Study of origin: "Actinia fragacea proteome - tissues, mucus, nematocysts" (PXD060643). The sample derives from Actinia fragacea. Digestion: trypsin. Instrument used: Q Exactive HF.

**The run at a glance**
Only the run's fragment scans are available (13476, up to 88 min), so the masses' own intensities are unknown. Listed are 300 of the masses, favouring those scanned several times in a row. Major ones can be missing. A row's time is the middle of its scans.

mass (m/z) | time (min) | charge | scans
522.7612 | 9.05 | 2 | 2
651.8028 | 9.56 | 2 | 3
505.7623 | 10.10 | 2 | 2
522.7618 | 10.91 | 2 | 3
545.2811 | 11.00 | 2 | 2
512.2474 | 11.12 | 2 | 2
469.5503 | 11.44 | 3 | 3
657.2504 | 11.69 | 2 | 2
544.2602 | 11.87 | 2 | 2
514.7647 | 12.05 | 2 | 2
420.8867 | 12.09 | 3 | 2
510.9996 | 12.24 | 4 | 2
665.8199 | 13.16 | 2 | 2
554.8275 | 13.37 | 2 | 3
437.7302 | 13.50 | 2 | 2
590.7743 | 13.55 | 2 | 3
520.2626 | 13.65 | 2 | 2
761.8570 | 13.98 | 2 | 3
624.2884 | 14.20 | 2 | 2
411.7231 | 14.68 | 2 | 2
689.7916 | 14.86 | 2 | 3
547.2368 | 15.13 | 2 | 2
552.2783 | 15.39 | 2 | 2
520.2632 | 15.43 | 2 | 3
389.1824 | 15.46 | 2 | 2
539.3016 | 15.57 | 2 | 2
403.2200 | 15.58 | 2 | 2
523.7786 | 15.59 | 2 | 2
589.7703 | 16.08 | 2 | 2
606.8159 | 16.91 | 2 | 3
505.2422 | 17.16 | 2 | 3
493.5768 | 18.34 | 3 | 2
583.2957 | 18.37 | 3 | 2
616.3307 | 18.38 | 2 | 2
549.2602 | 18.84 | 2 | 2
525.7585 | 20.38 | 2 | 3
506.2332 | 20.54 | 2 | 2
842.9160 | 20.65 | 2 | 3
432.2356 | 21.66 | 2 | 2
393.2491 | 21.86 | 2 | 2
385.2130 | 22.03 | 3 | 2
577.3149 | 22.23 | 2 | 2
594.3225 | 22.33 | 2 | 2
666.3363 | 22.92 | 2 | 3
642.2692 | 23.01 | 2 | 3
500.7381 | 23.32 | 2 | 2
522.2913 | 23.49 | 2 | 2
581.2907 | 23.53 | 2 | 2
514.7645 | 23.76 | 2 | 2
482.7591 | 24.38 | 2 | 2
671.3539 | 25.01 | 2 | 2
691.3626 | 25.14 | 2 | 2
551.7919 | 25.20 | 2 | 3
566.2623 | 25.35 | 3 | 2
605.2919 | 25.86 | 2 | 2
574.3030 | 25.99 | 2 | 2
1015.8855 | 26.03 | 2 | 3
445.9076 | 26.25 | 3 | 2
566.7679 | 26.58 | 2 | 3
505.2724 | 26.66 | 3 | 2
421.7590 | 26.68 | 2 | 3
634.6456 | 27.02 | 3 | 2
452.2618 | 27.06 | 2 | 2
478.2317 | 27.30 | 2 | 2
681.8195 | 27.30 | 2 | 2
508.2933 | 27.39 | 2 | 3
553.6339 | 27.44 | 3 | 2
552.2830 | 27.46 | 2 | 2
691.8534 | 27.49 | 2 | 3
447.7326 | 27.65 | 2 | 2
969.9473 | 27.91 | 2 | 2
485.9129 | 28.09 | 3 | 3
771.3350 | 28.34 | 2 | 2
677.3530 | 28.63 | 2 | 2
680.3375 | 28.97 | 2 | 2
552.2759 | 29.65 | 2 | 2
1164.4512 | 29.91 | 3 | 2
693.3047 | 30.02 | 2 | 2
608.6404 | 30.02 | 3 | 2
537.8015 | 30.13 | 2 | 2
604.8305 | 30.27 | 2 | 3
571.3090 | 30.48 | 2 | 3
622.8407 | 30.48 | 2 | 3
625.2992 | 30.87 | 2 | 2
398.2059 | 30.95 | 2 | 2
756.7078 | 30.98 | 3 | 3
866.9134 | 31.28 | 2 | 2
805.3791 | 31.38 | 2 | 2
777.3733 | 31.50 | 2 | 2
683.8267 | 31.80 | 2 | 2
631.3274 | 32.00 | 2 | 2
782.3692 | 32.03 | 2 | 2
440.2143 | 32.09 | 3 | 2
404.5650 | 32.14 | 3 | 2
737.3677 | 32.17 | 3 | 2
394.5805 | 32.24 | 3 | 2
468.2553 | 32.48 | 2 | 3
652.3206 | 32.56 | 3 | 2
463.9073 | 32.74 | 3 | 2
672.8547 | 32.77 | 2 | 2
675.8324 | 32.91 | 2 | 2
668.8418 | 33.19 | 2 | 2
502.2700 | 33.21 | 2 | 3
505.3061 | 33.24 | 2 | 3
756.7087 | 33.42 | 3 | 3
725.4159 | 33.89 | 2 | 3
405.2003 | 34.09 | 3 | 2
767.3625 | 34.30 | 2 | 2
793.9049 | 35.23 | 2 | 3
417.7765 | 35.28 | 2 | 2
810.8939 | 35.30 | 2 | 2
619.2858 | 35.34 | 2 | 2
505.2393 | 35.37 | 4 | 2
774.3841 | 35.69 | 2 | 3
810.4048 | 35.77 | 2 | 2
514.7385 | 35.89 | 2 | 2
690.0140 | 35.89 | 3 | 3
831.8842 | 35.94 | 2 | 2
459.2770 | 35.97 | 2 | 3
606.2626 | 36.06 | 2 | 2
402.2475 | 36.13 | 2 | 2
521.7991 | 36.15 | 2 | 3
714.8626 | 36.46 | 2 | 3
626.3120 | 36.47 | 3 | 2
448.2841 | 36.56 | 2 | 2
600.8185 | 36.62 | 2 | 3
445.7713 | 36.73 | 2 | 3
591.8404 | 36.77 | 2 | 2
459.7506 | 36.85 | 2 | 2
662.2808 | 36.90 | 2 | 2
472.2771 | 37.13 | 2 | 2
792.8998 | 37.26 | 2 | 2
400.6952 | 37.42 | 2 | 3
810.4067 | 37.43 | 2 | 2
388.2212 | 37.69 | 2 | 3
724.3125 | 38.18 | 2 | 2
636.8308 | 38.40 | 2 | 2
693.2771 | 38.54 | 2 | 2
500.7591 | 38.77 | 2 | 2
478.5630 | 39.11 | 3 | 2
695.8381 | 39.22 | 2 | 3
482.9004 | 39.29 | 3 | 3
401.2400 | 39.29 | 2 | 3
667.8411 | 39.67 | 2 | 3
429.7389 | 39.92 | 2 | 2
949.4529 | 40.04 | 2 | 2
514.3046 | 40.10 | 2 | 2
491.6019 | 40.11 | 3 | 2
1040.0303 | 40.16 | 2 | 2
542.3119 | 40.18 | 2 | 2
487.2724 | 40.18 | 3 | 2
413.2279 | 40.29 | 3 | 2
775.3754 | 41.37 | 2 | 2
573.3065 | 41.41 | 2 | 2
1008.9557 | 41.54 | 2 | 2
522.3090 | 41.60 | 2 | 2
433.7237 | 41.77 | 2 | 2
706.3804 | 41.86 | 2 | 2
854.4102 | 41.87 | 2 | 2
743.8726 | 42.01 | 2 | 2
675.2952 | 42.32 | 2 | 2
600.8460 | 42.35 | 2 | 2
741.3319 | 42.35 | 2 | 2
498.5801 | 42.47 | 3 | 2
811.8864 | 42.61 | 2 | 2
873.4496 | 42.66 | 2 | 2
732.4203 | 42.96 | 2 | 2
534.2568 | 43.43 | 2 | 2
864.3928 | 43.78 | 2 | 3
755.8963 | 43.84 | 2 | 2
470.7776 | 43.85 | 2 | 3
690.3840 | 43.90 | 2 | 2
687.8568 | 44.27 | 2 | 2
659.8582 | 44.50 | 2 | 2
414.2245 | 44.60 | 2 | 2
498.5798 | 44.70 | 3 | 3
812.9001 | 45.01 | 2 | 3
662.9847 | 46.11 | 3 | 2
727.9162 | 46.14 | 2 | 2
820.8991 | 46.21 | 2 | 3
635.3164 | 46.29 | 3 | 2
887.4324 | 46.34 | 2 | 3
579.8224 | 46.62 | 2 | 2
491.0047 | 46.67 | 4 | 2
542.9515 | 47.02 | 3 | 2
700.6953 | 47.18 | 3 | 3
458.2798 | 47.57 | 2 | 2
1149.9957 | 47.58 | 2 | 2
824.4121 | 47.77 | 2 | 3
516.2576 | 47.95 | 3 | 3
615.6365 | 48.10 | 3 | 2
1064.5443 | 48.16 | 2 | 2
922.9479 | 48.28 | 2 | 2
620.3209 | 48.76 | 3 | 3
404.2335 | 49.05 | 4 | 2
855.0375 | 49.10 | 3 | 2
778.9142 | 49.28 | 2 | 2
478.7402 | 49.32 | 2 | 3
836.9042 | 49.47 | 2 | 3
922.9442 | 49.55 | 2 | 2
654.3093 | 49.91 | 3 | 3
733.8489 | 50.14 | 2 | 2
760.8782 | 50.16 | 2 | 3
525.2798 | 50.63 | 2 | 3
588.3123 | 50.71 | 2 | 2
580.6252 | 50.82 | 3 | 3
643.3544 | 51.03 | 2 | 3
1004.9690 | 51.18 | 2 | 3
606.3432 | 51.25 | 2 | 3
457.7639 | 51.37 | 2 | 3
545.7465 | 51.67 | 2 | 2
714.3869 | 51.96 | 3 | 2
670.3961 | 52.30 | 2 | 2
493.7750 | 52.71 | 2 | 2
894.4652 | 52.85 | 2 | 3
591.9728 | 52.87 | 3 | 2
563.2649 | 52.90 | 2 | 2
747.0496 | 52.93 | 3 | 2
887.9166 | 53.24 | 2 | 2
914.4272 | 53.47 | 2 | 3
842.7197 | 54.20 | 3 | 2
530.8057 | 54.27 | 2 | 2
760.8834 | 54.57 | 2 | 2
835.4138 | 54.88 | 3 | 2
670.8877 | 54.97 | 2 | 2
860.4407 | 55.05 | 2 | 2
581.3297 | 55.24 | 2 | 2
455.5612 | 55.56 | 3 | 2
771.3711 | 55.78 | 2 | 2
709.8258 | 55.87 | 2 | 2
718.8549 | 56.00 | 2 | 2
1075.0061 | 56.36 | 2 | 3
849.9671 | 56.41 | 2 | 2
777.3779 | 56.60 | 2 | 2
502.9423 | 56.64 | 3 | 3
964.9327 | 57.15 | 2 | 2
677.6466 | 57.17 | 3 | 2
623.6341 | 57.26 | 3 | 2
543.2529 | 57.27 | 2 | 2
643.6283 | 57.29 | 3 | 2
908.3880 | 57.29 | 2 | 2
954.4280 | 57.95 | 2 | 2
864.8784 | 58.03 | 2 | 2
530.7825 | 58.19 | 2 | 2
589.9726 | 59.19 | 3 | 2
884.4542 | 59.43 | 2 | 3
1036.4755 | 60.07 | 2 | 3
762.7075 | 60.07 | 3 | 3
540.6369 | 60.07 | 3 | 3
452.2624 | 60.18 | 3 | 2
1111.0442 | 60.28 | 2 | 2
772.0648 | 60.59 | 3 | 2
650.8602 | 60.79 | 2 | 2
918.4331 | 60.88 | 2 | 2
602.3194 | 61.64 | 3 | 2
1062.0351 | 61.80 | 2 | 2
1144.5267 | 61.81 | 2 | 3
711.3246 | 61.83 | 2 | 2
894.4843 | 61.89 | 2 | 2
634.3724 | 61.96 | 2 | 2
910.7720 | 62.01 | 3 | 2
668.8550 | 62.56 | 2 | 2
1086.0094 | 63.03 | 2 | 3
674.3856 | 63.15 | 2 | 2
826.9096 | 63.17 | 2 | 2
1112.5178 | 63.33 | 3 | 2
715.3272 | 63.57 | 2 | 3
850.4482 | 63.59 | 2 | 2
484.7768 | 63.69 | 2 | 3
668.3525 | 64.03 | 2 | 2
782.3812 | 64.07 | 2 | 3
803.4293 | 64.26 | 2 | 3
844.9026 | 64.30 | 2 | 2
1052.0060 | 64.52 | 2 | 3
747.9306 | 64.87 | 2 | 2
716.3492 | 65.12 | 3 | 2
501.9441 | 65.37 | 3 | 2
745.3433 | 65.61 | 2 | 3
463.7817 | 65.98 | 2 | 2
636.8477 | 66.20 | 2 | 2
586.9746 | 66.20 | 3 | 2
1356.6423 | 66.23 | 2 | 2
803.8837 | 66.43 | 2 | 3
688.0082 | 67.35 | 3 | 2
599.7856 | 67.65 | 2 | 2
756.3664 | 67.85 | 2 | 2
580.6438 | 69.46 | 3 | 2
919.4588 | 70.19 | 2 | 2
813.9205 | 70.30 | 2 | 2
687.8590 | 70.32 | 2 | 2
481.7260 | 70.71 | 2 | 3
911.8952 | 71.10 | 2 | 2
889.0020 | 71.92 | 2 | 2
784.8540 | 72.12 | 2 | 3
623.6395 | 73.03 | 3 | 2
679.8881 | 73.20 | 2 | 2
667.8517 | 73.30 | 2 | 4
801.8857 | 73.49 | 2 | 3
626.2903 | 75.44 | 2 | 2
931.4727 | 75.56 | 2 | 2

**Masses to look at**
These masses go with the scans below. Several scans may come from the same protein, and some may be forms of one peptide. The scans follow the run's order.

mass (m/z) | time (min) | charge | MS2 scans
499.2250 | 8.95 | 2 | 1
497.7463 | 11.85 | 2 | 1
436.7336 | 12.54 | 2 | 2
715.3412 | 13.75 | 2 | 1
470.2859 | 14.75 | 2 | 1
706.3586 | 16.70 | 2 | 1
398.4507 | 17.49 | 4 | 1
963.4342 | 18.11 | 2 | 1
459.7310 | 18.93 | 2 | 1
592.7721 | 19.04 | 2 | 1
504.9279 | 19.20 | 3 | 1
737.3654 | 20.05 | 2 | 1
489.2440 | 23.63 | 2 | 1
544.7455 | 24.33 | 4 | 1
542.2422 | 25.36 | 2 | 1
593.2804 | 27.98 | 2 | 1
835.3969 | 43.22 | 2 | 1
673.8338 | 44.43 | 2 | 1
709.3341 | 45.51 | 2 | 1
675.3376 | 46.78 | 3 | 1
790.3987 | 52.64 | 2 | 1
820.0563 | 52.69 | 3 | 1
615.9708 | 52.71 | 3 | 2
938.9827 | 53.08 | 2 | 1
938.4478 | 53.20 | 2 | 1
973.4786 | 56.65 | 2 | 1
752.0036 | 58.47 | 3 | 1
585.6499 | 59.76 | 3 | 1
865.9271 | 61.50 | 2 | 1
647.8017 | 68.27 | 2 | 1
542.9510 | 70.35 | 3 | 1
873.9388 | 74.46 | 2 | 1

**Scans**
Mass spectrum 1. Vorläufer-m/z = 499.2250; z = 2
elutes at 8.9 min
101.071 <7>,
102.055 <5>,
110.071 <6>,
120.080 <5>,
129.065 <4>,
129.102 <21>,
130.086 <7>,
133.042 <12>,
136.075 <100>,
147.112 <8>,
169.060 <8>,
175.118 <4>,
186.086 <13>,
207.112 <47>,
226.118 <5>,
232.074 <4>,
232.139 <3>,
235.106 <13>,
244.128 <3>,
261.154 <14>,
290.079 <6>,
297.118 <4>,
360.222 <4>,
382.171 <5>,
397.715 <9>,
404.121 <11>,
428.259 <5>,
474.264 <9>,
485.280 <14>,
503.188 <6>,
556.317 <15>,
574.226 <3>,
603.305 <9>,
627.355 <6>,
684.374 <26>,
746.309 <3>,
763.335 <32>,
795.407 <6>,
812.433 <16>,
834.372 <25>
Assigned peaks: y1 = 147.112; y2 = 261.154; y3 = 360.222; y4 = 474.264; y5 = 603.305; y6 = 763.335; y6++ = 382.171; y7 = 834.372; b2 = 235.106; y1-H2O = 129.102; y1-NH3 = 130.086; y2-NH3 = 244.128; y6-NH3 = 746.309; a2 = 207.112; int. AC[Carbamidomethyl] = 232.074; int. C[Carbamidomethyl]E = 290.079; int. C[Carbamidomethyl]EN = 404.121; int. C[Carbamidomethyl]ENV = 503.188; Imm-E = 102.055; Imm-C(cam) = 133.042; Imm-Y = 136.075
Best hit: YAC[Carbamidomethyl]ENVNK
Probability correct: 0.99

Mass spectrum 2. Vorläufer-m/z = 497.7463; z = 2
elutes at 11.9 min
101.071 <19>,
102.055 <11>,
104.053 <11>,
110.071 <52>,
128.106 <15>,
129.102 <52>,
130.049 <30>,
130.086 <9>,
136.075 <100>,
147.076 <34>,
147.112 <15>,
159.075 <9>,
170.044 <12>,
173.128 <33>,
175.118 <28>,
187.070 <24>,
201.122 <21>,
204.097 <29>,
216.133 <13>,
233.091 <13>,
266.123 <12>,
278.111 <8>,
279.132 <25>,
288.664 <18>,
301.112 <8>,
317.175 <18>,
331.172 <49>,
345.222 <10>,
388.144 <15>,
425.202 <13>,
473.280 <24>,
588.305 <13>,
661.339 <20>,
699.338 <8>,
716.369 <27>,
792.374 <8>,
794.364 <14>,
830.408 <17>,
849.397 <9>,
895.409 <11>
Assigned peaks: y2 = 279.132; y7 = 794.364; y8 = 895.409; b2 = 201.122; a2 = 173.128; int. GDQ = 301.112; int. GDQS = 388.144; Imm-Q = 101.071; Imm-Y = 136.075
Best hit: VTGDQSKPY
Probability correct: 0.55
Also possible: something else [0.45]

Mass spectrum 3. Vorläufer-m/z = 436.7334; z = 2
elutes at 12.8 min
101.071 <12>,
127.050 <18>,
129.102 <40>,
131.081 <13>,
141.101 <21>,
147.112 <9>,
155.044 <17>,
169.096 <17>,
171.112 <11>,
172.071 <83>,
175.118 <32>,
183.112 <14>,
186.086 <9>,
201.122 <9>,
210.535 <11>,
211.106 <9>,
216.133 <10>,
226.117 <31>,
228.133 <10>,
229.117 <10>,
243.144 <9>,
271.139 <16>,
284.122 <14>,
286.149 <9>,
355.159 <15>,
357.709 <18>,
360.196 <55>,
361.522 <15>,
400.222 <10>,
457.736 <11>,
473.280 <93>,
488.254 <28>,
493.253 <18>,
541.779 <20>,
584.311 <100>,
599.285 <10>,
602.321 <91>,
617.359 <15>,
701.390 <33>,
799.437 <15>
Assigned peaks: y1 = 175.118; y3 = 360.196; y4 = 473.280; y5 = 602.321; y6 = 701.390; b2 = 172.071; b3 = 271.139; y2-NH3 = 286.149; y5-H2O = 584.311; b2-NH3 = 155.044; a3 = 243.144; int. IG = 171.112; int. GQ = 186.086; int. VE-CO = 201.122; int. VE-H2O = 211.106; int. VE = 229.117; Imm-Q = 101.071
Best hit: GNVEIGQR
Probability correct: 0.90

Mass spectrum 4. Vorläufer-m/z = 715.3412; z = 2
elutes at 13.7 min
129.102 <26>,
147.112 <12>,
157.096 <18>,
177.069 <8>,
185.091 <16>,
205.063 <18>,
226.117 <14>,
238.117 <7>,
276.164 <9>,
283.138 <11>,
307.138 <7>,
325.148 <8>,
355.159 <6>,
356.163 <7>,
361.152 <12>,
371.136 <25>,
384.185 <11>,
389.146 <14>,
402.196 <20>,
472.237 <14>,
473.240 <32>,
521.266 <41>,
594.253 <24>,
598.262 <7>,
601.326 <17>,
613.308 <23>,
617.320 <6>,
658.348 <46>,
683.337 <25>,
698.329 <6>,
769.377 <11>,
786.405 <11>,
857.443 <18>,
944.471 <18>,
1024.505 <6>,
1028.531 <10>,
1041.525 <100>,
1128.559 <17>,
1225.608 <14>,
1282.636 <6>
Assigned peaks: y1 = 147.112; y6 = 601.326; y7 = 658.348; y8 = 786.405; y9 = 857.443; y10 = 944.471; y11 = 1041.525; y11++ = 521.266; y12 = 1128.559; y13 = 1225.608; y13++ = 613.308; y14 = 1282.636; b2 = 205.063; b4 = 389.146; y1-H2O = 129.102; y8-NH3 = 769.377; y11-NH3 = 1024.505; b3-CH4SO = 238.117; b4-CH4SO = 325.148; b4-H2O = 371.136; a2 = 177.069; a4 = 361.152; precursor-CH4SO++ = 683.337; int. PS-CO = 157.096; int. PS = 185.091; int. QGP = 283.138; int. PSAQ = 384.185
Best hit: M[Oxidation]GPSPSAQGPGSNVK
Probability correct: 0.99

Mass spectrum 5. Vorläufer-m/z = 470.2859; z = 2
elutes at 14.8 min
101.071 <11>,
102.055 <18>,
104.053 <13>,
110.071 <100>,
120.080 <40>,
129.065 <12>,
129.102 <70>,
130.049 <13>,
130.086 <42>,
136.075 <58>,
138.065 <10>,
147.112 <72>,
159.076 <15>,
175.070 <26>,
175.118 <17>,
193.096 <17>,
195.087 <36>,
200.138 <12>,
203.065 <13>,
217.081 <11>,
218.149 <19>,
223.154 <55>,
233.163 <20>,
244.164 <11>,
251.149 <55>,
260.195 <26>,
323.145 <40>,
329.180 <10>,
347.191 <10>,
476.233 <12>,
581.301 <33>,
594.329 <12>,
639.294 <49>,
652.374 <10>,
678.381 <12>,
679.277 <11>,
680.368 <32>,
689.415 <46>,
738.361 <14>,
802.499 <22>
Assigned peaks: y1 = 147.112; y2 = 260.195; y5++ = 244.164; y7 = 689.415; y8 = 802.499; b2 = 251.149; b6 = 581.301; b7 = 680.368; y1-H2O = 129.102; y1-NH3 = 130.086; a2 = 223.154; a7 = 652.374; int. GA-CO = 101.071; int. GA = 129.065; int. TG = 159.076; int. TGAV = 329.180; Imm-H = 110.071
Best hit: HLTTGAVLK
Probability correct: 0.99

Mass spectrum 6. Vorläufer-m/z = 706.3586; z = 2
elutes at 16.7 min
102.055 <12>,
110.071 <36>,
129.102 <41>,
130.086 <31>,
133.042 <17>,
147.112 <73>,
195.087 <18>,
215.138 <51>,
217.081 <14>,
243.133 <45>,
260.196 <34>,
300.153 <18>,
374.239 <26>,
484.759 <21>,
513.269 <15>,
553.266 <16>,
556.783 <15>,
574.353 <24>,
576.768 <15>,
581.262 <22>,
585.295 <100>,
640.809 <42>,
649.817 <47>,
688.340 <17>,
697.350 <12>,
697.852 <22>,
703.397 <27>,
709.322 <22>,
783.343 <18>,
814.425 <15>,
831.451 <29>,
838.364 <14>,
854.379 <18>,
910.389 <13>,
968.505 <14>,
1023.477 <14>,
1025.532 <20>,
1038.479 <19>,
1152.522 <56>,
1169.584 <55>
Assigned peaks: y1 = 147.112; y2 = 260.196; y3 = 374.239; y5 = 574.353; y6 = 703.397; y7 = 831.451; y8 = 968.505; y8++ = 484.759; y9 = 1025.532; y9++ = 513.269; y10++ = 556.783; y11 = 1169.584; y11++ = 585.295; y12++ = 649.817; b2 = 243.133; b3 = 300.153; b6 = 581.262; b7 = 709.322; b8 = 838.364; b10 = 1038.479; b11 = 1152.522; b11++ = 576.768; y1-H2O = 129.102; y1-NH3 = 130.086; y7-NH3 = 814.425; y12-H2O++ = 640.809; a2 = 215.138; a6 = 553.266; precursor-H2O++ = 697.350; precursor-NH3++ = 697.852; int. GH = 195.087; int. ES = 217.081; Imm-E = 102.055; Imm-H = 110.071
Best hit: IEGSGHQESLNIK
Probability correct: 0.90

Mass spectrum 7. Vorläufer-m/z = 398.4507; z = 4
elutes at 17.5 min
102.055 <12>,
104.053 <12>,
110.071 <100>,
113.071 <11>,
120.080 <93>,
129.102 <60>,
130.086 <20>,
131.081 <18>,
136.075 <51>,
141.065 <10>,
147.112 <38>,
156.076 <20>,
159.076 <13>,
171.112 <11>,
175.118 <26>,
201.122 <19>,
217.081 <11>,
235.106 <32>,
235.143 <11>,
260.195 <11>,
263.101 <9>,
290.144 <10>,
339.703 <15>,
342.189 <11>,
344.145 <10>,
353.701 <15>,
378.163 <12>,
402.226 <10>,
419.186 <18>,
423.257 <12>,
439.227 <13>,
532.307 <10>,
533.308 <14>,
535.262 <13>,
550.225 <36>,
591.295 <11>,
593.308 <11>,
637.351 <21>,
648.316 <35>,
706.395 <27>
Assigned peaks: y1 = 175.118; y2 = 290.144; y3 = 419.186; y4 = 550.225; y5++ = 344.145; b5 = 593.308; b6 = 706.395; b6++ = 353.701; b7++ = 402.226; Imm-E = 102.055; Imm-M = 104.053; Imm-H = 110.071
Best hit: HRLEGLPTHMEDR
Probability correct: 0.99

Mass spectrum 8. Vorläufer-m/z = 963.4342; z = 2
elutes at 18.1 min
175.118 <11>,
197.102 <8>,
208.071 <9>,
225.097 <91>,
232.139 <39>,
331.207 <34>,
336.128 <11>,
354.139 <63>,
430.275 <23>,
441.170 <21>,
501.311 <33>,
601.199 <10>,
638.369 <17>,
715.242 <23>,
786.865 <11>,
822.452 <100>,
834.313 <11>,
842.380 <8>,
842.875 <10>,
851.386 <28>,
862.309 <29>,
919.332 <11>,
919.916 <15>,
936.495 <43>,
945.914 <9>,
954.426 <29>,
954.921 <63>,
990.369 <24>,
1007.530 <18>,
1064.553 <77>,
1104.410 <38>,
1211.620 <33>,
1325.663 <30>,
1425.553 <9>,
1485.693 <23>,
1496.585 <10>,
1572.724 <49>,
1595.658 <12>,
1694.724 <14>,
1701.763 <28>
Assigned peaks: y1 = 175.118; y2 = 232.139; y3 = 331.207; y4 = 430.275; y5 = 501.311; y6 = 638.369; y8 = 822.452; y9 = 936.495; y10 = 1007.530; y11 = 1064.553; y12 = 1211.620; y13 = 1325.663; y14 = 1485.693; y15 = 1572.724; y15++ = 786.865; y16 = 1701.763; y16++ = 851.386; y17++ = 919.916; b2 = 225.097; b3 = 354.139; b4 = 441.170; b5 = 601.199; b6 = 715.242; b7 = 862.309; b8 = 919.332; b9 = 990.369; b10 = 1104.410; b13 = 1425.553; b14 = 1496.585; b15 = 1595.658; b16 = 1694.724; y16-H2O++ = 842.380; y16-NH3++ = 842.875; b3-H2O = 336.128; a2 = 197.102; a7 = 834.313; precursor-H2O++ = 954.426; precursor-NH3++ = 954.921
Best hit: SHESC[Carbamidomethyl]NFGANPSHAVVGR
Probability correct: 0.99

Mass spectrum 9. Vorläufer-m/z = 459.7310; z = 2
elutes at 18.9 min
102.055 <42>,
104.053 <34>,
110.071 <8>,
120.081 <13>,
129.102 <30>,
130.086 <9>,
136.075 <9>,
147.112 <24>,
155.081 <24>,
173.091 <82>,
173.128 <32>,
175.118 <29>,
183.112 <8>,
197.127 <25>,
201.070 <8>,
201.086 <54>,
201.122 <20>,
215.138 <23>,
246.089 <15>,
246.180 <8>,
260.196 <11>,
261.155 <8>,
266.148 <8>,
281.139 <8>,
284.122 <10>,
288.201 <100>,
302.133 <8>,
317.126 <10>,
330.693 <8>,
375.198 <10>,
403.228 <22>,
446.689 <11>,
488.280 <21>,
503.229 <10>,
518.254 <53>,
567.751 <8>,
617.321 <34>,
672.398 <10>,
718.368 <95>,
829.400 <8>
Assigned peaks: y1 = 175.118; y2 = 288.201; y3 = 403.228; y4 = 518.254; y5 = 617.321; y6 = 718.368; b2 = 201.086; b3 = 302.133; y7-H2O = 829.400; b3-H2O = 284.122; a2 = 173.091; int. TV-CO = 173.128; int. TV-H2O = 183.112; int. TV = 201.122; Imm-E = 102.055
Best hit: AETVDDLR
Probability correct: 0.99

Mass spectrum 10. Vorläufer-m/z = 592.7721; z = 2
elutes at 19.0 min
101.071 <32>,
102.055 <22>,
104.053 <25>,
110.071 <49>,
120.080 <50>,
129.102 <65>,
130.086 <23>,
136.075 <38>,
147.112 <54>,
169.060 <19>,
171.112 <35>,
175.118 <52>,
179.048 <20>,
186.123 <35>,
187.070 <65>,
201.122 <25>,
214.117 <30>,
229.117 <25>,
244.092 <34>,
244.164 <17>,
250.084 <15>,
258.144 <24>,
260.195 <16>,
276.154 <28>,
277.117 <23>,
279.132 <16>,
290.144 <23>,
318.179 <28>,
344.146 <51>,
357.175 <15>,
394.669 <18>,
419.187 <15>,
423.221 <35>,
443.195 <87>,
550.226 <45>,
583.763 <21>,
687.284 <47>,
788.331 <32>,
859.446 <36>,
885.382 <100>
Against scan 7, the neutral mass is about 406.24 Da lighter. Shared peaks include scan 7's y1, y2, y3, y4 and y5++. Moved by the same mass: that scan's b5 to 187.070 (b2 here).
Assigned peaks: y1 = 175.118; y2 = 290.144; y3 = 419.187; y4 = 550.226; y5 = 687.284; y5++ = 344.146; y6 = 788.331; y6++ = 394.669; y7 = 885.382; y7++ = 443.195; b2 = 187.070; b2-H2O = 169.060; a1 = 102.055; precursor-H2O++ = 583.763; int. GL = 171.112; Imm-M = 104.053; Imm-H = 110.071
Best hit: EGLPTHMEDR
Probability correct: 0.99

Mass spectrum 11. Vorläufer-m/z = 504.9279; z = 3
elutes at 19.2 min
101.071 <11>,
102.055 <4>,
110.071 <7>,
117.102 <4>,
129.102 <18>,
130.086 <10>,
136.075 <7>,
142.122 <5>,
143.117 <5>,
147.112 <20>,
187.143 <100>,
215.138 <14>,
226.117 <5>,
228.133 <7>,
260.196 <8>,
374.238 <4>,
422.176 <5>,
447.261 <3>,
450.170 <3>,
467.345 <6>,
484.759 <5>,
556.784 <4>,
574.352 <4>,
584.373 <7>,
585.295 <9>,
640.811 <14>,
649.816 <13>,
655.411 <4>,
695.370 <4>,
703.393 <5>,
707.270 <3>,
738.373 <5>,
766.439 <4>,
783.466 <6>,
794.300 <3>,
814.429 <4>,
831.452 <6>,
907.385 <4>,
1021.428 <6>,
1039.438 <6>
Against scan 6, this peptide measures about 101.06 Da heavier. Recurring here: scan 6's y3, y5, y6, y7, y8++, y10++, y11++ and y12++.
Assigned peaks: y1 = 147.112; y2 = 260.196; y3 = 374.238; y5 = 574.352; y6 = 703.393; y7 = 831.452; y8++ = 484.759; y10++ = 556.784; y11++ = 585.295; y12++ = 649.816; b2 = 215.138; y1-H2O = 129.102; y1-NH3 = 130.086; y7-NH3 = 814.429; y12-H2O++ = 640.811; a2 = 187.143; int. LN = 228.133; Imm-Q = 101.071; Imm-E = 102.055; Imm-H = 110.071
Best hit: TIEGSGHQESLNIK
Probability correct: 0.99

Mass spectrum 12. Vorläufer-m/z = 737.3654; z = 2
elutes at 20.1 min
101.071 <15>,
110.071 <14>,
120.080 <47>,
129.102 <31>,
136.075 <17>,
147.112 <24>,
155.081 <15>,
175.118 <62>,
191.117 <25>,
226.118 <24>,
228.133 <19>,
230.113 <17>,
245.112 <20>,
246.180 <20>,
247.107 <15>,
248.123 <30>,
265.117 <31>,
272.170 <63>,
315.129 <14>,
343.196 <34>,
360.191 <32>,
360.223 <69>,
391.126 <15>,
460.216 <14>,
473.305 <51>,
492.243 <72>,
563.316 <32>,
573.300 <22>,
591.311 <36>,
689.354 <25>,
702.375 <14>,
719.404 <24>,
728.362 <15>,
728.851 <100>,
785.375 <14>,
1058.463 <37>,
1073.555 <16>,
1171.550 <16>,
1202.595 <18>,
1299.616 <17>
Assigned peaks: y1 = 175.118; y6 = 689.354; y10 = 1073.555; y11 = 1202.595; b7 = 785.375; b10 = 1058.463; b11 = 1171.550; b12 = 1299.616; precursor-H2O++ = 728.362; precursor-NH3++ = 728.851; Imm-Q = 101.071
Best hit: RDEALAESGELQR
Probability correct: 0.99

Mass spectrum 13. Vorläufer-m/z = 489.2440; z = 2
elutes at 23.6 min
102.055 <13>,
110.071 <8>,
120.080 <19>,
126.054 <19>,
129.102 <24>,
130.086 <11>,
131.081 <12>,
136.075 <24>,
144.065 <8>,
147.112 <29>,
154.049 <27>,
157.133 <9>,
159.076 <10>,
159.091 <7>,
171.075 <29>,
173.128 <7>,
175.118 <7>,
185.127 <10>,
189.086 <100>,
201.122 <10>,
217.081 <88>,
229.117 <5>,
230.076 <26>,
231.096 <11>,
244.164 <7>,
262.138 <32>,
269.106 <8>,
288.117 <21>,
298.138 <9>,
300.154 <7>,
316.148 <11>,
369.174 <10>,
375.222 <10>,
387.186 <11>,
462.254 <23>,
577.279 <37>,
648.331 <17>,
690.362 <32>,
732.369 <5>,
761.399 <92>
Assigned peaks: y1 = 147.112; y2 = 262.138; y3 = 375.222; y4 = 462.254; y5 = 577.279; y6 = 690.362; y7 = 761.399; b2 = 217.081; b3 = 288.117; y1-H2O = 129.102; y1-NH3 = 130.086; a2 = 189.086; int. AL-CO = 157.133; int. SL-CO = 173.128; int. AL = 185.127; int. SL = 201.122; int. LD = 229.117; int. LDS-H2O = 298.138; int. ALD = 300.154; int. LDS = 316.148; int. ALDS = 387.186; Imm-E = 102.055
Best hit: SEALDSLDK
Probability correct: 0.99

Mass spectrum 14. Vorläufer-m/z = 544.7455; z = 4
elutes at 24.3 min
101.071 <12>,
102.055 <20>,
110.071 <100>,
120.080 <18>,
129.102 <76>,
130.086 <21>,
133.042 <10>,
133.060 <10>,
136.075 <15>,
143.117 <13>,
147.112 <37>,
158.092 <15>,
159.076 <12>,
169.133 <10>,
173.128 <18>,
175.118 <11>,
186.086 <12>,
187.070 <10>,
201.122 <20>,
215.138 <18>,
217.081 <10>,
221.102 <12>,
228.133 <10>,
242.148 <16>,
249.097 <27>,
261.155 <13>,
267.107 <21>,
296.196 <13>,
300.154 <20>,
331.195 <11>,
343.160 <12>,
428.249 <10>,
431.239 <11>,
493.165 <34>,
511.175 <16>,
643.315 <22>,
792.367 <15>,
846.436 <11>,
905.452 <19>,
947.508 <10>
Assigned peaks: y1 = 147.112; y3 = 431.239; y5 = 643.315; b2 = 267.107; b4 = 511.175; y1-H2O = 129.102; y1-NH3 = 130.086; b2-H2O = 249.097; b4-H2O = 493.165; a1 = 102.055; int. DA-CO = 159.076; int. DA = 187.070; Imm-H = 110.071; Imm-F = 120.080
Best hit: EHEDIKDDVDAHEPDFHK
Probability correct: 0.90

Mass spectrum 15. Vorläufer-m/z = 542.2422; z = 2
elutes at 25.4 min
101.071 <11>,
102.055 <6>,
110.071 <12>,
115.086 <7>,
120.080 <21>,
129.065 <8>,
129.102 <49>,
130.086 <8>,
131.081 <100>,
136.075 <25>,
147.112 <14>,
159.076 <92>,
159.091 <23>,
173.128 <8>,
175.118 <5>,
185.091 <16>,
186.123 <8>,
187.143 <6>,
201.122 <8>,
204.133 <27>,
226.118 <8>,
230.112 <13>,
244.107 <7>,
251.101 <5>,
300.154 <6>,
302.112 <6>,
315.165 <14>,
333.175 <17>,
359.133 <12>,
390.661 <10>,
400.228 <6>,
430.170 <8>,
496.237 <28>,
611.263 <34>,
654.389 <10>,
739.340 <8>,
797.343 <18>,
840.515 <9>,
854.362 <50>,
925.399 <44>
Assigned peaks: y1 = 147.112; y2 = 204.133; y3 = 333.175; y4 = 496.237; y5 = 611.263; y6 = 797.343; y7 = 854.362; y8 = 925.399; b2 = 159.076; b3 = 230.112; y1-H2O = 129.102; y1-NH3 = 130.086; y2-H2O = 186.123; y3-H2O = 315.165; y6-NH3++ = 390.661; a2 = 131.081; int. AG-CO = 101.071; int. AG = 129.065; int. GW = 244.107; int. WD = 302.112; int. GWD = 359.133; int. AGWD = 430.170; Imm-E = 102.055; Imm-Y = 136.075; Imm-W = 159.091
Best hit: SAAGWDYEGK
Probability correct: 0.99

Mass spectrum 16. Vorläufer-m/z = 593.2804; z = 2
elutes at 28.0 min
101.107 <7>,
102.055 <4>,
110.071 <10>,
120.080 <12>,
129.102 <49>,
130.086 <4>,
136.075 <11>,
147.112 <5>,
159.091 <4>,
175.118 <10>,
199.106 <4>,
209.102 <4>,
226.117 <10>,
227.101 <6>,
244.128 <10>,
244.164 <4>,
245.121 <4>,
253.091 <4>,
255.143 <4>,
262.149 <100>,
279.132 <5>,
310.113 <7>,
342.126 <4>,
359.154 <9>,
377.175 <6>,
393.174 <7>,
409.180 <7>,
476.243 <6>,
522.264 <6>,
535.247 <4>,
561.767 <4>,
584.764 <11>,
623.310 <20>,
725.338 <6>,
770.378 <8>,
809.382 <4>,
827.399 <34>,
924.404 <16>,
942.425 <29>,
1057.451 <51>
Assigned peaks: y1 = 175.118; y2 = 262.149; y3 = 377.175; y4 = 476.243; y5 = 623.310; y6 = 770.378; y7 = 827.399; y8 = 942.425; y9 = 1057.451; b2 = 244.128; b3 = 359.154; b7 = 809.382; b8 = 924.404; y2-NH3 = 245.121; b2-H2O = 226.117; b2-NH3 = 227.101; b3-NH3 = 342.126; a1 = 101.107; precursor-NH3++ = 584.764; Imm-F = 120.080
Best hit: KDDGFFVDSR
Probability correct: 0.99

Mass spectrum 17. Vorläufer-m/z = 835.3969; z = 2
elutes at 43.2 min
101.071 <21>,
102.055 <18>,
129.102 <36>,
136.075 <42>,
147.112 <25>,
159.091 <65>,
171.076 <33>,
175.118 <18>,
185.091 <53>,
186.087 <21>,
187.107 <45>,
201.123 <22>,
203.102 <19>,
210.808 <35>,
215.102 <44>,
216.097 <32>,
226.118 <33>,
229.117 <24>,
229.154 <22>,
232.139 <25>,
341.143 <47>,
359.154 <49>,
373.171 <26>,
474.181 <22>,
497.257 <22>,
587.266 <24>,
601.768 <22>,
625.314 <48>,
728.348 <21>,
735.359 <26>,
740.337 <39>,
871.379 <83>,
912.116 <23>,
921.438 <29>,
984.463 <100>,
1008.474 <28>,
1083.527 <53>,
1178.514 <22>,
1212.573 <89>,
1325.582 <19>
Assigned peaks: y1 = 175.118; y2 = 232.139; y4 = 497.257; y5 = 625.314; y6 = 740.337; y7 = 871.379; y8 = 984.463; y9 = 1083.527; y10 = 1212.573; y13++ = 728.348; b2 = 215.102; b4 = 359.154; b6 = 587.266; b4-H2O = 341.143; a2 = 187.107; int. QG = 186.087; int. VE-CO = 201.123; int. VE = 229.117; int. SGVE = 373.171; Imm-Q = 101.071; Imm-E = 102.055
Best hit: DVSGVEVLMDQHQGR
Probability correct: 0.90

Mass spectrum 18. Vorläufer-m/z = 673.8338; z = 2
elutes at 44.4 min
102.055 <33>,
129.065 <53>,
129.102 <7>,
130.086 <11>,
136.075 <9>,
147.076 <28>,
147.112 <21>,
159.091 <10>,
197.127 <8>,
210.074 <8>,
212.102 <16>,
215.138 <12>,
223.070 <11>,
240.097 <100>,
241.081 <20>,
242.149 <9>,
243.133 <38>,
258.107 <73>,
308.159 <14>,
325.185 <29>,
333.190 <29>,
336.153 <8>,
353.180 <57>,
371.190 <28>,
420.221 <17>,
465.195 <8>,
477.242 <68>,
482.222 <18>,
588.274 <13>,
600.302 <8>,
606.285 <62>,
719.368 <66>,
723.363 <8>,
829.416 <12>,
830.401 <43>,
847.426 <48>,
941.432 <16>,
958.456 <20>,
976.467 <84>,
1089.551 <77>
Assigned peaks: y1 = 147.112; y2 = 333.190; y3 = 420.221; y4 = 477.242; y5 = 606.285; y6 = 719.368; y7 = 847.426; y8 = 976.467; y9 = 1089.551; b2 = 258.107; b3 = 371.190; y1-H2O = 129.102; y1-NH3 = 130.086; y5-H2O = 588.274; y7-H2O = 829.416; y7-NH3 = 830.401; y8-H2O = 958.456; y10-H2O++ = 600.302; b2-H2O = 240.097; b2-NH3 = 241.081; b3-H2O = 353.180; b4-H2O = 482.222; b6-H2O = 723.363; a1 = 102.055; int. LE-CO = 215.138; int. QL = 242.149; int. LE = 243.133; Imm-W = 159.091
Best hit: EQLEQLEGSWK
Probability correct: 0.99

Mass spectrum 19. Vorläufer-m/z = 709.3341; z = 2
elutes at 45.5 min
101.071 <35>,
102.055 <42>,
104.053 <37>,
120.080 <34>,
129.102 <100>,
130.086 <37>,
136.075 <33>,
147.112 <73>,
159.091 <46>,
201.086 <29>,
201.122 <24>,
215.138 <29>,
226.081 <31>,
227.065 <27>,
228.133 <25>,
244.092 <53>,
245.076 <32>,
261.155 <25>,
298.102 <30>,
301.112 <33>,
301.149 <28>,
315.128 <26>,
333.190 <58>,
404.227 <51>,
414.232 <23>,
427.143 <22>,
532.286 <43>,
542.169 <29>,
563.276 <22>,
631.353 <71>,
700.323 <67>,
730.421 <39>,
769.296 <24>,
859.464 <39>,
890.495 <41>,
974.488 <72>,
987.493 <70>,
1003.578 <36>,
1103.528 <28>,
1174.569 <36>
Assigned peaks: y1 = 147.112; y2 = 333.190; y3 = 404.227; y4 = 532.286; y5 = 631.353; y6 = 730.421; y7 = 859.464; y8 = 974.488; y9 = 1103.528; y10 = 1174.569; b2 = 244.092; b3 = 315.128; y1-H2O = 129.102; y1-NH3 = 130.086; b2-H2O = 226.081; b2-NH3 = 227.065; b3-NH3 = 298.102; b4-NH3 = 427.143; b5-NH3 = 542.169; b7-H2O = 769.296; a1 = 101.071; precursor-H2O++ = 700.323; int. AE = 201.086; int. VQ = 228.133; int. ED = 245.076; Imm-E = 102.055; Imm-W = 159.091
Best hit: QDAEDEVVQAWK
Probability correct: 0.99

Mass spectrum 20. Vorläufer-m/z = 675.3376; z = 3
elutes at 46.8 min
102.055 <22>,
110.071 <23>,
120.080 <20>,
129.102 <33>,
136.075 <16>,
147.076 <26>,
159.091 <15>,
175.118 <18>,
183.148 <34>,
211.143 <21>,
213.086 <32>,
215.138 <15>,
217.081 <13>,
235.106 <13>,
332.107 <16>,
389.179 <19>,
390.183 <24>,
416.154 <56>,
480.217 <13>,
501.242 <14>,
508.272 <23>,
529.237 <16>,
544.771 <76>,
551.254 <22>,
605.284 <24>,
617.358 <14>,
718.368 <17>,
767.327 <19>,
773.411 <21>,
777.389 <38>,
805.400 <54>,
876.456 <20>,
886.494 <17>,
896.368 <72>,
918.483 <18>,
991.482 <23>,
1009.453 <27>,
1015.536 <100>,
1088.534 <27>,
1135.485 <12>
Assigned peaks: y1 = 175.118; y5 = 605.284; y6 = 718.368; y7 = 805.400; y8 = 918.483; y9 = 1015.536; y9++ = 508.272; b4 = 480.217; b5 = 551.254; b7 = 767.327; b8 = 896.368; b9 = 1009.453; Imm-E = 102.055; Imm-H = 110.071
Best hit: HNEVASEEIPLSLTEAER
Probability correct: 0.99

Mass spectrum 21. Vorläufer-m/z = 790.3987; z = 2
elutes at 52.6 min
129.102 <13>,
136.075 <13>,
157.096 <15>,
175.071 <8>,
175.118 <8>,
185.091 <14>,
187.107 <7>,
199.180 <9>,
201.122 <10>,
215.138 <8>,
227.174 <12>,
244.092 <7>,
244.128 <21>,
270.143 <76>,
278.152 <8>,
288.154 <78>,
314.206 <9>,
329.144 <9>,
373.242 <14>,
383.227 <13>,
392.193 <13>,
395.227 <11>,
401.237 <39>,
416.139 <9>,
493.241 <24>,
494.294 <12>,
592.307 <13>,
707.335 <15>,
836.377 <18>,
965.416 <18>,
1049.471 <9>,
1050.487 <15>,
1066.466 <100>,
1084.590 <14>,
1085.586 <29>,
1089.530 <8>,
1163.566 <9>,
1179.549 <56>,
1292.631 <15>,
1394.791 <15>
Assigned peaks: y2 = 278.152; y3 = 392.193; y4 = 493.241; y5 = 592.307; y6 = 707.335; y7 = 836.377; y8 = 965.416; y9 = 1066.466; y10 = 1179.549; y11 = 1292.631; b2 = 175.071; b3 = 288.154; b4 = 401.237; y1-H2O = 129.102; b3-H2O = 270.143; b4-H2O = 383.227; a4 = 373.242; int. LL-CO = 199.180; int. SL = 201.122; int. IT = 215.138; int. LL = 227.174; int. SLL = 314.206
Best hit: SSLLITEEDVTNMK
Probability correct: 0.99

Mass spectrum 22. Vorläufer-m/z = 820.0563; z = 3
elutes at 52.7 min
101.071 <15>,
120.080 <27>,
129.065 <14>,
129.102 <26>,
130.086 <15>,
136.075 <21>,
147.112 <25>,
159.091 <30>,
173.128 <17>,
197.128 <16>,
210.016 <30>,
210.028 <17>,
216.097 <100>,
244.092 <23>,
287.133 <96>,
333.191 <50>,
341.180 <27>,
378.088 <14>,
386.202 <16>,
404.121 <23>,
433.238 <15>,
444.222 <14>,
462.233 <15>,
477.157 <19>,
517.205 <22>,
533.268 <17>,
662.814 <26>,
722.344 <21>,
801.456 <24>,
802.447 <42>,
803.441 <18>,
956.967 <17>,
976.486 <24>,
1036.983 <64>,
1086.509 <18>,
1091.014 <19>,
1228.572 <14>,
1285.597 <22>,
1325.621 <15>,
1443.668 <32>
Assigned peaks: y1 = 147.112; y2 = 333.191; y3 = 462.233; y4 = 533.268; y12 = 1285.597; y14 = 1443.668; y14++ = 722.344; y18++ = 956.967; y19++ = 1036.983; y20++ = 1086.509; b2 = 216.097; b3 = 287.133; b4 = 386.202; y1-H2O = 129.102; y1-NH3 = 130.086; y3-H2O = 444.222; int. DQ = 244.092; int. C[Carbamidomethyl]DQ = 404.121; int. C[Carbamidomethyl]DQL = 517.205; Imm-Q = 101.071; Imm-W = 159.091
Best hit: TNAVC[Carbamidomethyl]DQLIGTGHSDAATIAEWK
Probability correct: 0.99

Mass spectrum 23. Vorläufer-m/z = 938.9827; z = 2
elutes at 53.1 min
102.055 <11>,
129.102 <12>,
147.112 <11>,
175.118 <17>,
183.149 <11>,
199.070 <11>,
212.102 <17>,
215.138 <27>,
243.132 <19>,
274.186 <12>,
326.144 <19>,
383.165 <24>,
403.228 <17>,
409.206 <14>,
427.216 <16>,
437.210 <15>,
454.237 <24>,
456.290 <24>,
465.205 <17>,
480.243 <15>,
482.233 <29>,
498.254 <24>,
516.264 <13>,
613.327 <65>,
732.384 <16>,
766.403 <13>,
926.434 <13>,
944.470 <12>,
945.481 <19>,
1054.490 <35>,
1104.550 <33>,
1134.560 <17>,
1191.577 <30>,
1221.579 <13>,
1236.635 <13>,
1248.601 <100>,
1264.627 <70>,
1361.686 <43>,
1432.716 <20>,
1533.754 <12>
Assigned peaks: y1 = 175.118; y2 = 274.186; y3 = 403.228; y6 = 732.384; y10 = 1104.550; y11 = 1191.577; y12 = 1248.601; y13 = 1361.686; y14 = 1432.716; y15 = 1533.754; b2 = 243.132; b5 = 516.264; y5-H2O = 613.327; b4-H2O = 427.216; b5-H2O = 498.254; a1 = 102.055; a2 = 215.138
Best hit: EITTALGSGSEVTLDEVR
Probability correct: 0.99

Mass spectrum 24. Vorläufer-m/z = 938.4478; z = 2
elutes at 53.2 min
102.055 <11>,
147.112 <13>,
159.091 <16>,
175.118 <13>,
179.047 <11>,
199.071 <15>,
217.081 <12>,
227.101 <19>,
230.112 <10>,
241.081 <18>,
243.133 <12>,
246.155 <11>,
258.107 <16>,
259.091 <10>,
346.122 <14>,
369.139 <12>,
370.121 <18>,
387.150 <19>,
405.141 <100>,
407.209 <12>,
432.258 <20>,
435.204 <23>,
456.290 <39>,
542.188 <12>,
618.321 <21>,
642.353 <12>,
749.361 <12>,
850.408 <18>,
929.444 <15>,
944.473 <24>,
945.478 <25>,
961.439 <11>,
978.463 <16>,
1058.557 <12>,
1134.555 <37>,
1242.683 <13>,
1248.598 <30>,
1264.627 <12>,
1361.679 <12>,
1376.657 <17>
Assigned peaks: y1 = 147.112; y3 = 432.258; y5 = 618.321; y6 = 749.361; y7 = 850.408; y8 = 978.463; y10 = 1134.555; y12 = 1376.657; b2 = 258.107; b3 = 387.150; y8-NH3 = 961.439; b2-NH3 = 241.081; b3-H2O = 369.139; b3-NH3 = 370.121; a2 = 230.112; precursor-H2O++ = 929.444; Imm-E = 102.055; Imm-W = 159.091
Best hit: QEELNQGVQTMGEWVK
Probability correct: 0.99

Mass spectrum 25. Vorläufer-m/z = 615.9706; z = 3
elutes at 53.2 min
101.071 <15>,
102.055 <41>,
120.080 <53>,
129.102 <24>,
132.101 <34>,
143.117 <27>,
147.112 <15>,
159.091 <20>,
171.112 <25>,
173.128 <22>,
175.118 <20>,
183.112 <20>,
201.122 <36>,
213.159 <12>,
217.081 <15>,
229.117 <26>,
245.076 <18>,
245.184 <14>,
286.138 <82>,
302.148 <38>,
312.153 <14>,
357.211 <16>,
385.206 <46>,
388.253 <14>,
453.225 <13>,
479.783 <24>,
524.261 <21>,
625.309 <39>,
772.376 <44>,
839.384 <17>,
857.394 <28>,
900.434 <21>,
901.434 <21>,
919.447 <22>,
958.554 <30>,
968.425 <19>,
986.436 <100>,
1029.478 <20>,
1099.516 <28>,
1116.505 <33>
Assigned peaks: y1 = 175.118; a1 = 102.055; Imm-W = 159.091
Best hit: EANIVETWIDEKENR
Probability correct: 0.55
Also possible: something else [0.45]

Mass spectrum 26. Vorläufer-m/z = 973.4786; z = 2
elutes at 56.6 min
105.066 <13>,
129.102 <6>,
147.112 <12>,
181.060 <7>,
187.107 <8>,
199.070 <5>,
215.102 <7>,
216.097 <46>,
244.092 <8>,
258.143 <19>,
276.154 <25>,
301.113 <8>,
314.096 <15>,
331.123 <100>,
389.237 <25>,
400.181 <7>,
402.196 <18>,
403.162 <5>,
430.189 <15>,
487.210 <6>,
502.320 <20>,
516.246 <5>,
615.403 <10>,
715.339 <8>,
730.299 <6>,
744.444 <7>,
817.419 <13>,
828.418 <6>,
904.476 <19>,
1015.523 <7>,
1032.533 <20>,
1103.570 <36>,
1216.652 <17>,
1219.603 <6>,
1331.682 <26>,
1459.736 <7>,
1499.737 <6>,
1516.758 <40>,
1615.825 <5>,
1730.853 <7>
Assigned peaks: y1 = 147.112; y2 = 276.154; y3 = 389.237; y4 = 502.320; y5 = 615.403; y6 = 744.444; y7 = 904.476; y8 = 1032.533; y9 = 1103.570; y10 = 1216.652; y11 = 1331.682; y12 = 1459.736; y13 = 1516.758; y14 = 1615.825; y15 = 1730.853; b2 = 216.097; b3 = 331.123; b4 = 430.189; b5 = 487.210; b7 = 730.299; y1-H2O = 129.102; y2-H2O = 258.143; y13-NH3 = 1499.737; b2-NH3 = 199.070; b3-NH3 = 314.096; a4 = 402.196; int. DV-CO = 187.107; int. DV = 215.102; int. QD = 244.092; int. GQD = 301.113; int. QDVG = 400.181; int. C[Carbamidomethyl]EL = 403.162; int. C[Carbamidomethyl]ELL = 516.246
Best hit: SQDVGQDLAQC[Carbamidomethyl]ELLIEK
Probability correct: 0.99

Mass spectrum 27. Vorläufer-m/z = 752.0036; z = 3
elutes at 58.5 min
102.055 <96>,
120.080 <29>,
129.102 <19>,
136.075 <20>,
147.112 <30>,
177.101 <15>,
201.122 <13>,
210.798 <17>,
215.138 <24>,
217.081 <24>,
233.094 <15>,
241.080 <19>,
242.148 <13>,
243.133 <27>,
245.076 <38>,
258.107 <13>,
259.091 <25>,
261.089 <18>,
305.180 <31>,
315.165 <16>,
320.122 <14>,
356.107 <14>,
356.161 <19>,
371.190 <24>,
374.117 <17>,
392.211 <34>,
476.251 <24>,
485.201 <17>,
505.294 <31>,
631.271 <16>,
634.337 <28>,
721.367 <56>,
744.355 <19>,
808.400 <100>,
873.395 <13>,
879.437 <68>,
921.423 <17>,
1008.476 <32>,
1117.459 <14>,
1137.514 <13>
Assigned peaks: -
Best hit: none found

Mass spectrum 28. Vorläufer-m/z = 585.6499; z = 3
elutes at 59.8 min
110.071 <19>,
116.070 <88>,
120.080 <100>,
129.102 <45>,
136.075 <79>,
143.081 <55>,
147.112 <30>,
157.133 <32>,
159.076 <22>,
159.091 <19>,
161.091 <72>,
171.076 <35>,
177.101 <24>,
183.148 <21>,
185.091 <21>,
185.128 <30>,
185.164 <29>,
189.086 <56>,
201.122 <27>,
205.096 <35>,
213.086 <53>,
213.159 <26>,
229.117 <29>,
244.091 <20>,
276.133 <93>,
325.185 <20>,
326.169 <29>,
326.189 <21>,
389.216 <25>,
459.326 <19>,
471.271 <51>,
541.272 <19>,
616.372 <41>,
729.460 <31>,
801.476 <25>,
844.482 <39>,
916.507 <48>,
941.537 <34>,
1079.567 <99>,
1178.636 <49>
Assigned peaks: y1 = 147.112; y4 = 459.326; y7 = 801.476; y8 = 916.507; y9 = 1079.567; y10 = 1178.636; b2 = 189.086; y1-H2O = 129.102; b2-H2O = 171.076; a2 = 161.091; int. GFA = 276.133; int. GFAL = 389.216; Imm-F = 120.080; Imm-Y = 136.075
Best hit: STGFALVYDNLDALKK
Probability correct: 0.90

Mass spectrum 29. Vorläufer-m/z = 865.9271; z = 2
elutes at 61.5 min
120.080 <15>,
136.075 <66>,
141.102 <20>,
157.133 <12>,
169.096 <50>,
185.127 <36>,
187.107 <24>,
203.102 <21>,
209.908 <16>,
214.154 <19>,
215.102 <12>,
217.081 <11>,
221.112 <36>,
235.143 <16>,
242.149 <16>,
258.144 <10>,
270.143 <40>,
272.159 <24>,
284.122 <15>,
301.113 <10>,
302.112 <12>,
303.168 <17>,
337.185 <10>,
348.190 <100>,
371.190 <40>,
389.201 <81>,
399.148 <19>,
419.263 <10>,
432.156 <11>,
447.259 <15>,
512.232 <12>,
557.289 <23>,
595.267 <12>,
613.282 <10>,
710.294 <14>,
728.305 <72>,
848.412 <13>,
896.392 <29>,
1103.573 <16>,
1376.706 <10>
Assigned peaks: y9 = 1103.573; b2 = 215.102; y2-H2O = 258.144; a2 = 187.107
Best hit: DVGQDLAQC[Carbamidomethyl]ELLIEK
Probability correct: 0.45
Also possible: something else [0.55]

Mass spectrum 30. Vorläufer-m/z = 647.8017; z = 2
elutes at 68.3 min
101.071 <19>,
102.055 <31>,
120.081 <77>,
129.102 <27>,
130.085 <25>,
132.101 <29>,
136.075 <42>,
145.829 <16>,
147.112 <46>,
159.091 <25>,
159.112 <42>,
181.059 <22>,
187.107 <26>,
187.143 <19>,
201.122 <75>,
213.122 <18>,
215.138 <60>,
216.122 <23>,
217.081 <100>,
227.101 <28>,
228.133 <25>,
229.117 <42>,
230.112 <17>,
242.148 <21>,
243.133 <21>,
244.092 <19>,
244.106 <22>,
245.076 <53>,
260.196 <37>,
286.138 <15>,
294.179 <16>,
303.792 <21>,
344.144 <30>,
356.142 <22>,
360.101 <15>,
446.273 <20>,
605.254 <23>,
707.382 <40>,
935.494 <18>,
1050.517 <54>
Assigned peaks: y1 = 147.112; y2 = 260.196; y3 = 446.273; y5 = 707.382; y7 = 935.494; y8 = 1050.517; b2 = 245.076; b3 = 360.101; y1-H2O = 129.102; y1-NH3 = 130.085; a2 = 217.081; int. DDL = 344.144; Imm-E = 102.055; Imm-F = 120.081; Imm-W = 159.091
Best hit: DEDDLNFWIK
Probability correct: 0.99

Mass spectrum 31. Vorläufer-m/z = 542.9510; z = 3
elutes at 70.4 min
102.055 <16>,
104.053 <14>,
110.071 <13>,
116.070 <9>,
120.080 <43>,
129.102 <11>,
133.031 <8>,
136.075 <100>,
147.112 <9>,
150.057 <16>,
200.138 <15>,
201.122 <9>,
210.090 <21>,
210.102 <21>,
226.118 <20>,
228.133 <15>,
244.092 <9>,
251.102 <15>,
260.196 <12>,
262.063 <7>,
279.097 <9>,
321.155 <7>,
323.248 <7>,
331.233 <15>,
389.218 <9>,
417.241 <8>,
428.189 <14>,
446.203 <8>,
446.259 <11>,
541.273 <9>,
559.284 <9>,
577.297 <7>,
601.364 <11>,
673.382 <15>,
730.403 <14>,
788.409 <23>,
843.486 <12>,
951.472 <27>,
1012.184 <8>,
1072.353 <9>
Against scan 28, the neutral mass is about 128.10 Da lighter. The peaks in common include that scan's y1. Shifted by that mass: that scan's y4 to 331.233 (y3 here), y7 to 673.382 (y6 here), y8 to 788.409 (y7 here), y9 to 951.472 (y8 here).
Assigned peaks: y1 = 147.112; y2 = 260.196; y3 = 331.233; y4 = 446.259; y6 = 673.382; y7 = 788.409; y8 = 951.472; b6 = 577.297; y1-H2O = 129.102; b5-H2O = 446.203; b6-H2O = 559.284; int. NL-CO = 200.138; int. NL = 228.133; int. YD-CO = 251.102; int. YD = 279.097; int. GFAL = 389.218; Imm-F = 120.080; Imm-Y = 136.075
Best hit: STGFALVYDNLDALK
Probability correct: 0.99

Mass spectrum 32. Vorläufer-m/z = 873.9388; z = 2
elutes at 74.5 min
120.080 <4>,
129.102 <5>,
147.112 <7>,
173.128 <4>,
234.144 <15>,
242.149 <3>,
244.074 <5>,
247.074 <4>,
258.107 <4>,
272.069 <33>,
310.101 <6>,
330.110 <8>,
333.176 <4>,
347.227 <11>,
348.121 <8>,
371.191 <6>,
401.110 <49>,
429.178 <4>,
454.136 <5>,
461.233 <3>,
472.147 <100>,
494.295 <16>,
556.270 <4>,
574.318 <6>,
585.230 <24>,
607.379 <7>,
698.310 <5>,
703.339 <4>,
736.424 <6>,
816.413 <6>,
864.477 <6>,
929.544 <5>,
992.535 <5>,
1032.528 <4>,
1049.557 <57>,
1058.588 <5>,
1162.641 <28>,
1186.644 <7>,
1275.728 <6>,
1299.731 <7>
Assigned peaks: y1 = 147.112; y2 = 234.144; y3 = 347.227; y4 = 494.295; y5 = 607.379; y6 = 736.424; y7 = 864.477; y8 = 992.535; y9 = 1049.557; y10 = 1162.641; y11 = 1275.728; b2 = 272.069; b3 = 401.110; b4 = 472.147; b5 = 585.230; b6 = 698.310; y1-H2O = 129.102; y9-NH3 = 1032.528; b4-H2O = 454.136; a2 = 244.074; int. QE = 258.107; int. QEL = 371.191; Imm-F = 120.080
Best hit: [Gln->pyro-Glu]-QC[Carbamidomethyl]EALLGQQELFLSK
Probability correct: 0.99

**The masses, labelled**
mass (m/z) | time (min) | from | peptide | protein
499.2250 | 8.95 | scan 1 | YAC[Carbamidomethyl]ENVNK | Ras-related protein Rab-1A (A0A6P8ILU8)
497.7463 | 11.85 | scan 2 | VTGDQSKPY (uncertain) | Calcium homeostasis modulator protein 5-like (A0A6P8II93), if the peptide is right
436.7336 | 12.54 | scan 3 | GNVEIGQR | Metalloendopeptidase (A0A6P8I0J0)
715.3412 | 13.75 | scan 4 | M[Oxidation]GPSPSAQGPGSNVK | Ras-related protein Rab-1A (A0A6P8ILU8)
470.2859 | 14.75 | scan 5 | HLTTGAVLK | Melanotransferrin-like (A0A6P8HPN3)
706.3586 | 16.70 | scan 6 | IEGSGHQESLNIK | Src substrate cortactin-like (A0A6P8HNF6)
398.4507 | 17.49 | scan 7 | HRLEGLPTHMEDR | Spectrin beta chain (A0A6P8HCV3)
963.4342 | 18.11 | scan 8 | SHESC[Carbamidomethyl]NFGANPSHAVVGR | Melanotransferrin-like (A0A6P8HPN3)
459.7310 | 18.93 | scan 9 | AETVDDLR | Spectrin beta chain (A0A6P8HCV3)
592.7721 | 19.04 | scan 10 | EGLPTHMEDR | Spectrin beta chain (A0A6P8HCV3)
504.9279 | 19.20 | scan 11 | TIEGSGHQESLNIK | Src substrate cortactin-like (A0A6P8HNF6)
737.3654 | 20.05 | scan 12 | RDEALAESGELQR | Spectrin beta chain (A0A6P8HCV3)
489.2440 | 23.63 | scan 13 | SEALDSLDK | Calcium homeostasis modulator protein 5-like (A0A6P8II93)
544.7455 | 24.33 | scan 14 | EHEDIKDDVDAHEPDFHK | Spectrin beta chain (A0A6P8HCV3)
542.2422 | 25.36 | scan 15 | SAAGWDYEGK | Src substrate cortactin-like (A0A6P8HNF6)
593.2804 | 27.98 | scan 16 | KDDGFFVDSR | Metalloendopeptidase (A0A6P8I0J0)
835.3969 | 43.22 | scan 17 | DVSGVEVLMDQHQGR | Spectrin beta chain (A0A6P8HCV3)
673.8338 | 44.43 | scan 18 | EQLEQLEGSWK | Spectrin beta chain (A0A6P8HCV3)
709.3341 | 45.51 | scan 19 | QDAEDEVVQAWK | Spectrin beta chain (A0A6P8HCV3)
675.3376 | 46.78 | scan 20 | HNEVASEEIPLSLTEAER | Spectrin beta chain (A0A6P8HCV3)
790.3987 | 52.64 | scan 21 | SSLLITEEDVTNMK | Spectrin beta chain (A0A6P8HCV3)
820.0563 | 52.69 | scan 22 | TNAVC[Carbamidomethyl]DQLIGTGHSDAATIAEWK | Spectrin beta chain (A0A6P8HCV3)
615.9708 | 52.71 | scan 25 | EANIVETWIDEKENR (uncertain) | Spectrin beta chain (A0A6P8HCV3), if the peptide is right
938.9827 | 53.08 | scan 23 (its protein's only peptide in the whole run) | EITTALGSGSEVTLDEVR | Translin-associated factor X-interacting protein 1-like (A0A6P8I067) (rests on one peptide)
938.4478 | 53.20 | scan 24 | QEELNQGVQTMGEWVK | Spectrin beta chain (A0A6P8HCV3)
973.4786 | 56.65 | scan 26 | SQDVGQDLAQC[Carbamidomethyl]ELLIEK | Spectrin beta chain (A0A6P8HCV3)
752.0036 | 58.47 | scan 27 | unknown | -
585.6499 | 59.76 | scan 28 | STGFALVYDNLDALKK | 40S ribosomal protein S24 (A0A6P8IMU6)
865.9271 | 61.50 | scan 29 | DVGQDLAQC[Carbamidomethyl]ELLIEK (only a guess) | Spectrin beta chain (A0A6P8HCV3), if the peptide is right
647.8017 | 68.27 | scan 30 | DEDDLNFWIK | Spectrin beta chain (A0A6P8HCV3)
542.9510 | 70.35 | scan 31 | STGFALVYDNLDALK | 40S ribosomal protein S24 (A0A6P8IMU6)
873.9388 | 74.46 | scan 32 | [Gln->pyro-Glu]-QC[Carbamidomethyl]EALLGQQELFLSK | Spectrin beta chain (A0A6P8HCV3)

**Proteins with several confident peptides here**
- Scans 1 and 4: 2 peptides of Ras-related protein Rab-1A (LOC116302738, A0A6P8ILU8, Actinia tenebrosa). These scans cover residues 112-119 and 176-190 of its 205 residues.
- Scans 3 and 16: 2 peptides of Metalloendopeptidase (LOC116297204, A0A6P8I0J0, Actinia tenebrosa). These scans cover residues 184-193 and 224-231 of its 287 residues.
- Scans 5 and 8: 2 peptides of Melanotransferrin-like (LOC116294813, A0A6P8HPN3, Actinia tenebrosa). These scans cover residues 13-21 and 49-66 of its 174 residues.
- Scans 6, 11 and 15: 3 peptides of Src substrate cortactin-like (LOC116293864, A0A6P8HNF6, Actinia tenebrosa). These scans cover residues 43-56 and 172-181 of its 534 residues.
- Scans 7, 9, 10, 12, 14, 17, 18, 19, 20, 21, 22, 24, 26, 30 and 32: 15 peptides of Spectrin beta chain (LOC116290061, A0A6P8HCV3, Actinia tenebrosa). These scans cover residues 24-36, 1016-1029, 1099-1111, 1127-1144, 1148-1165, 1187-1197, 1225-1239, 1427-1442, 1690-1697, 1768-1784, 1803-1825, 1928-1939, 1987-2001 and 2314-2323 of its 2363 residues. Scans 25 and 29 may belong here too.
- Scans 28 and 31: 2 peptides of 40S ribosomal protein S24 (LOC116302886, A0A6P8IMU6, Actinia tenebrosa). These scans cover residues 70-85 of its 131 residues.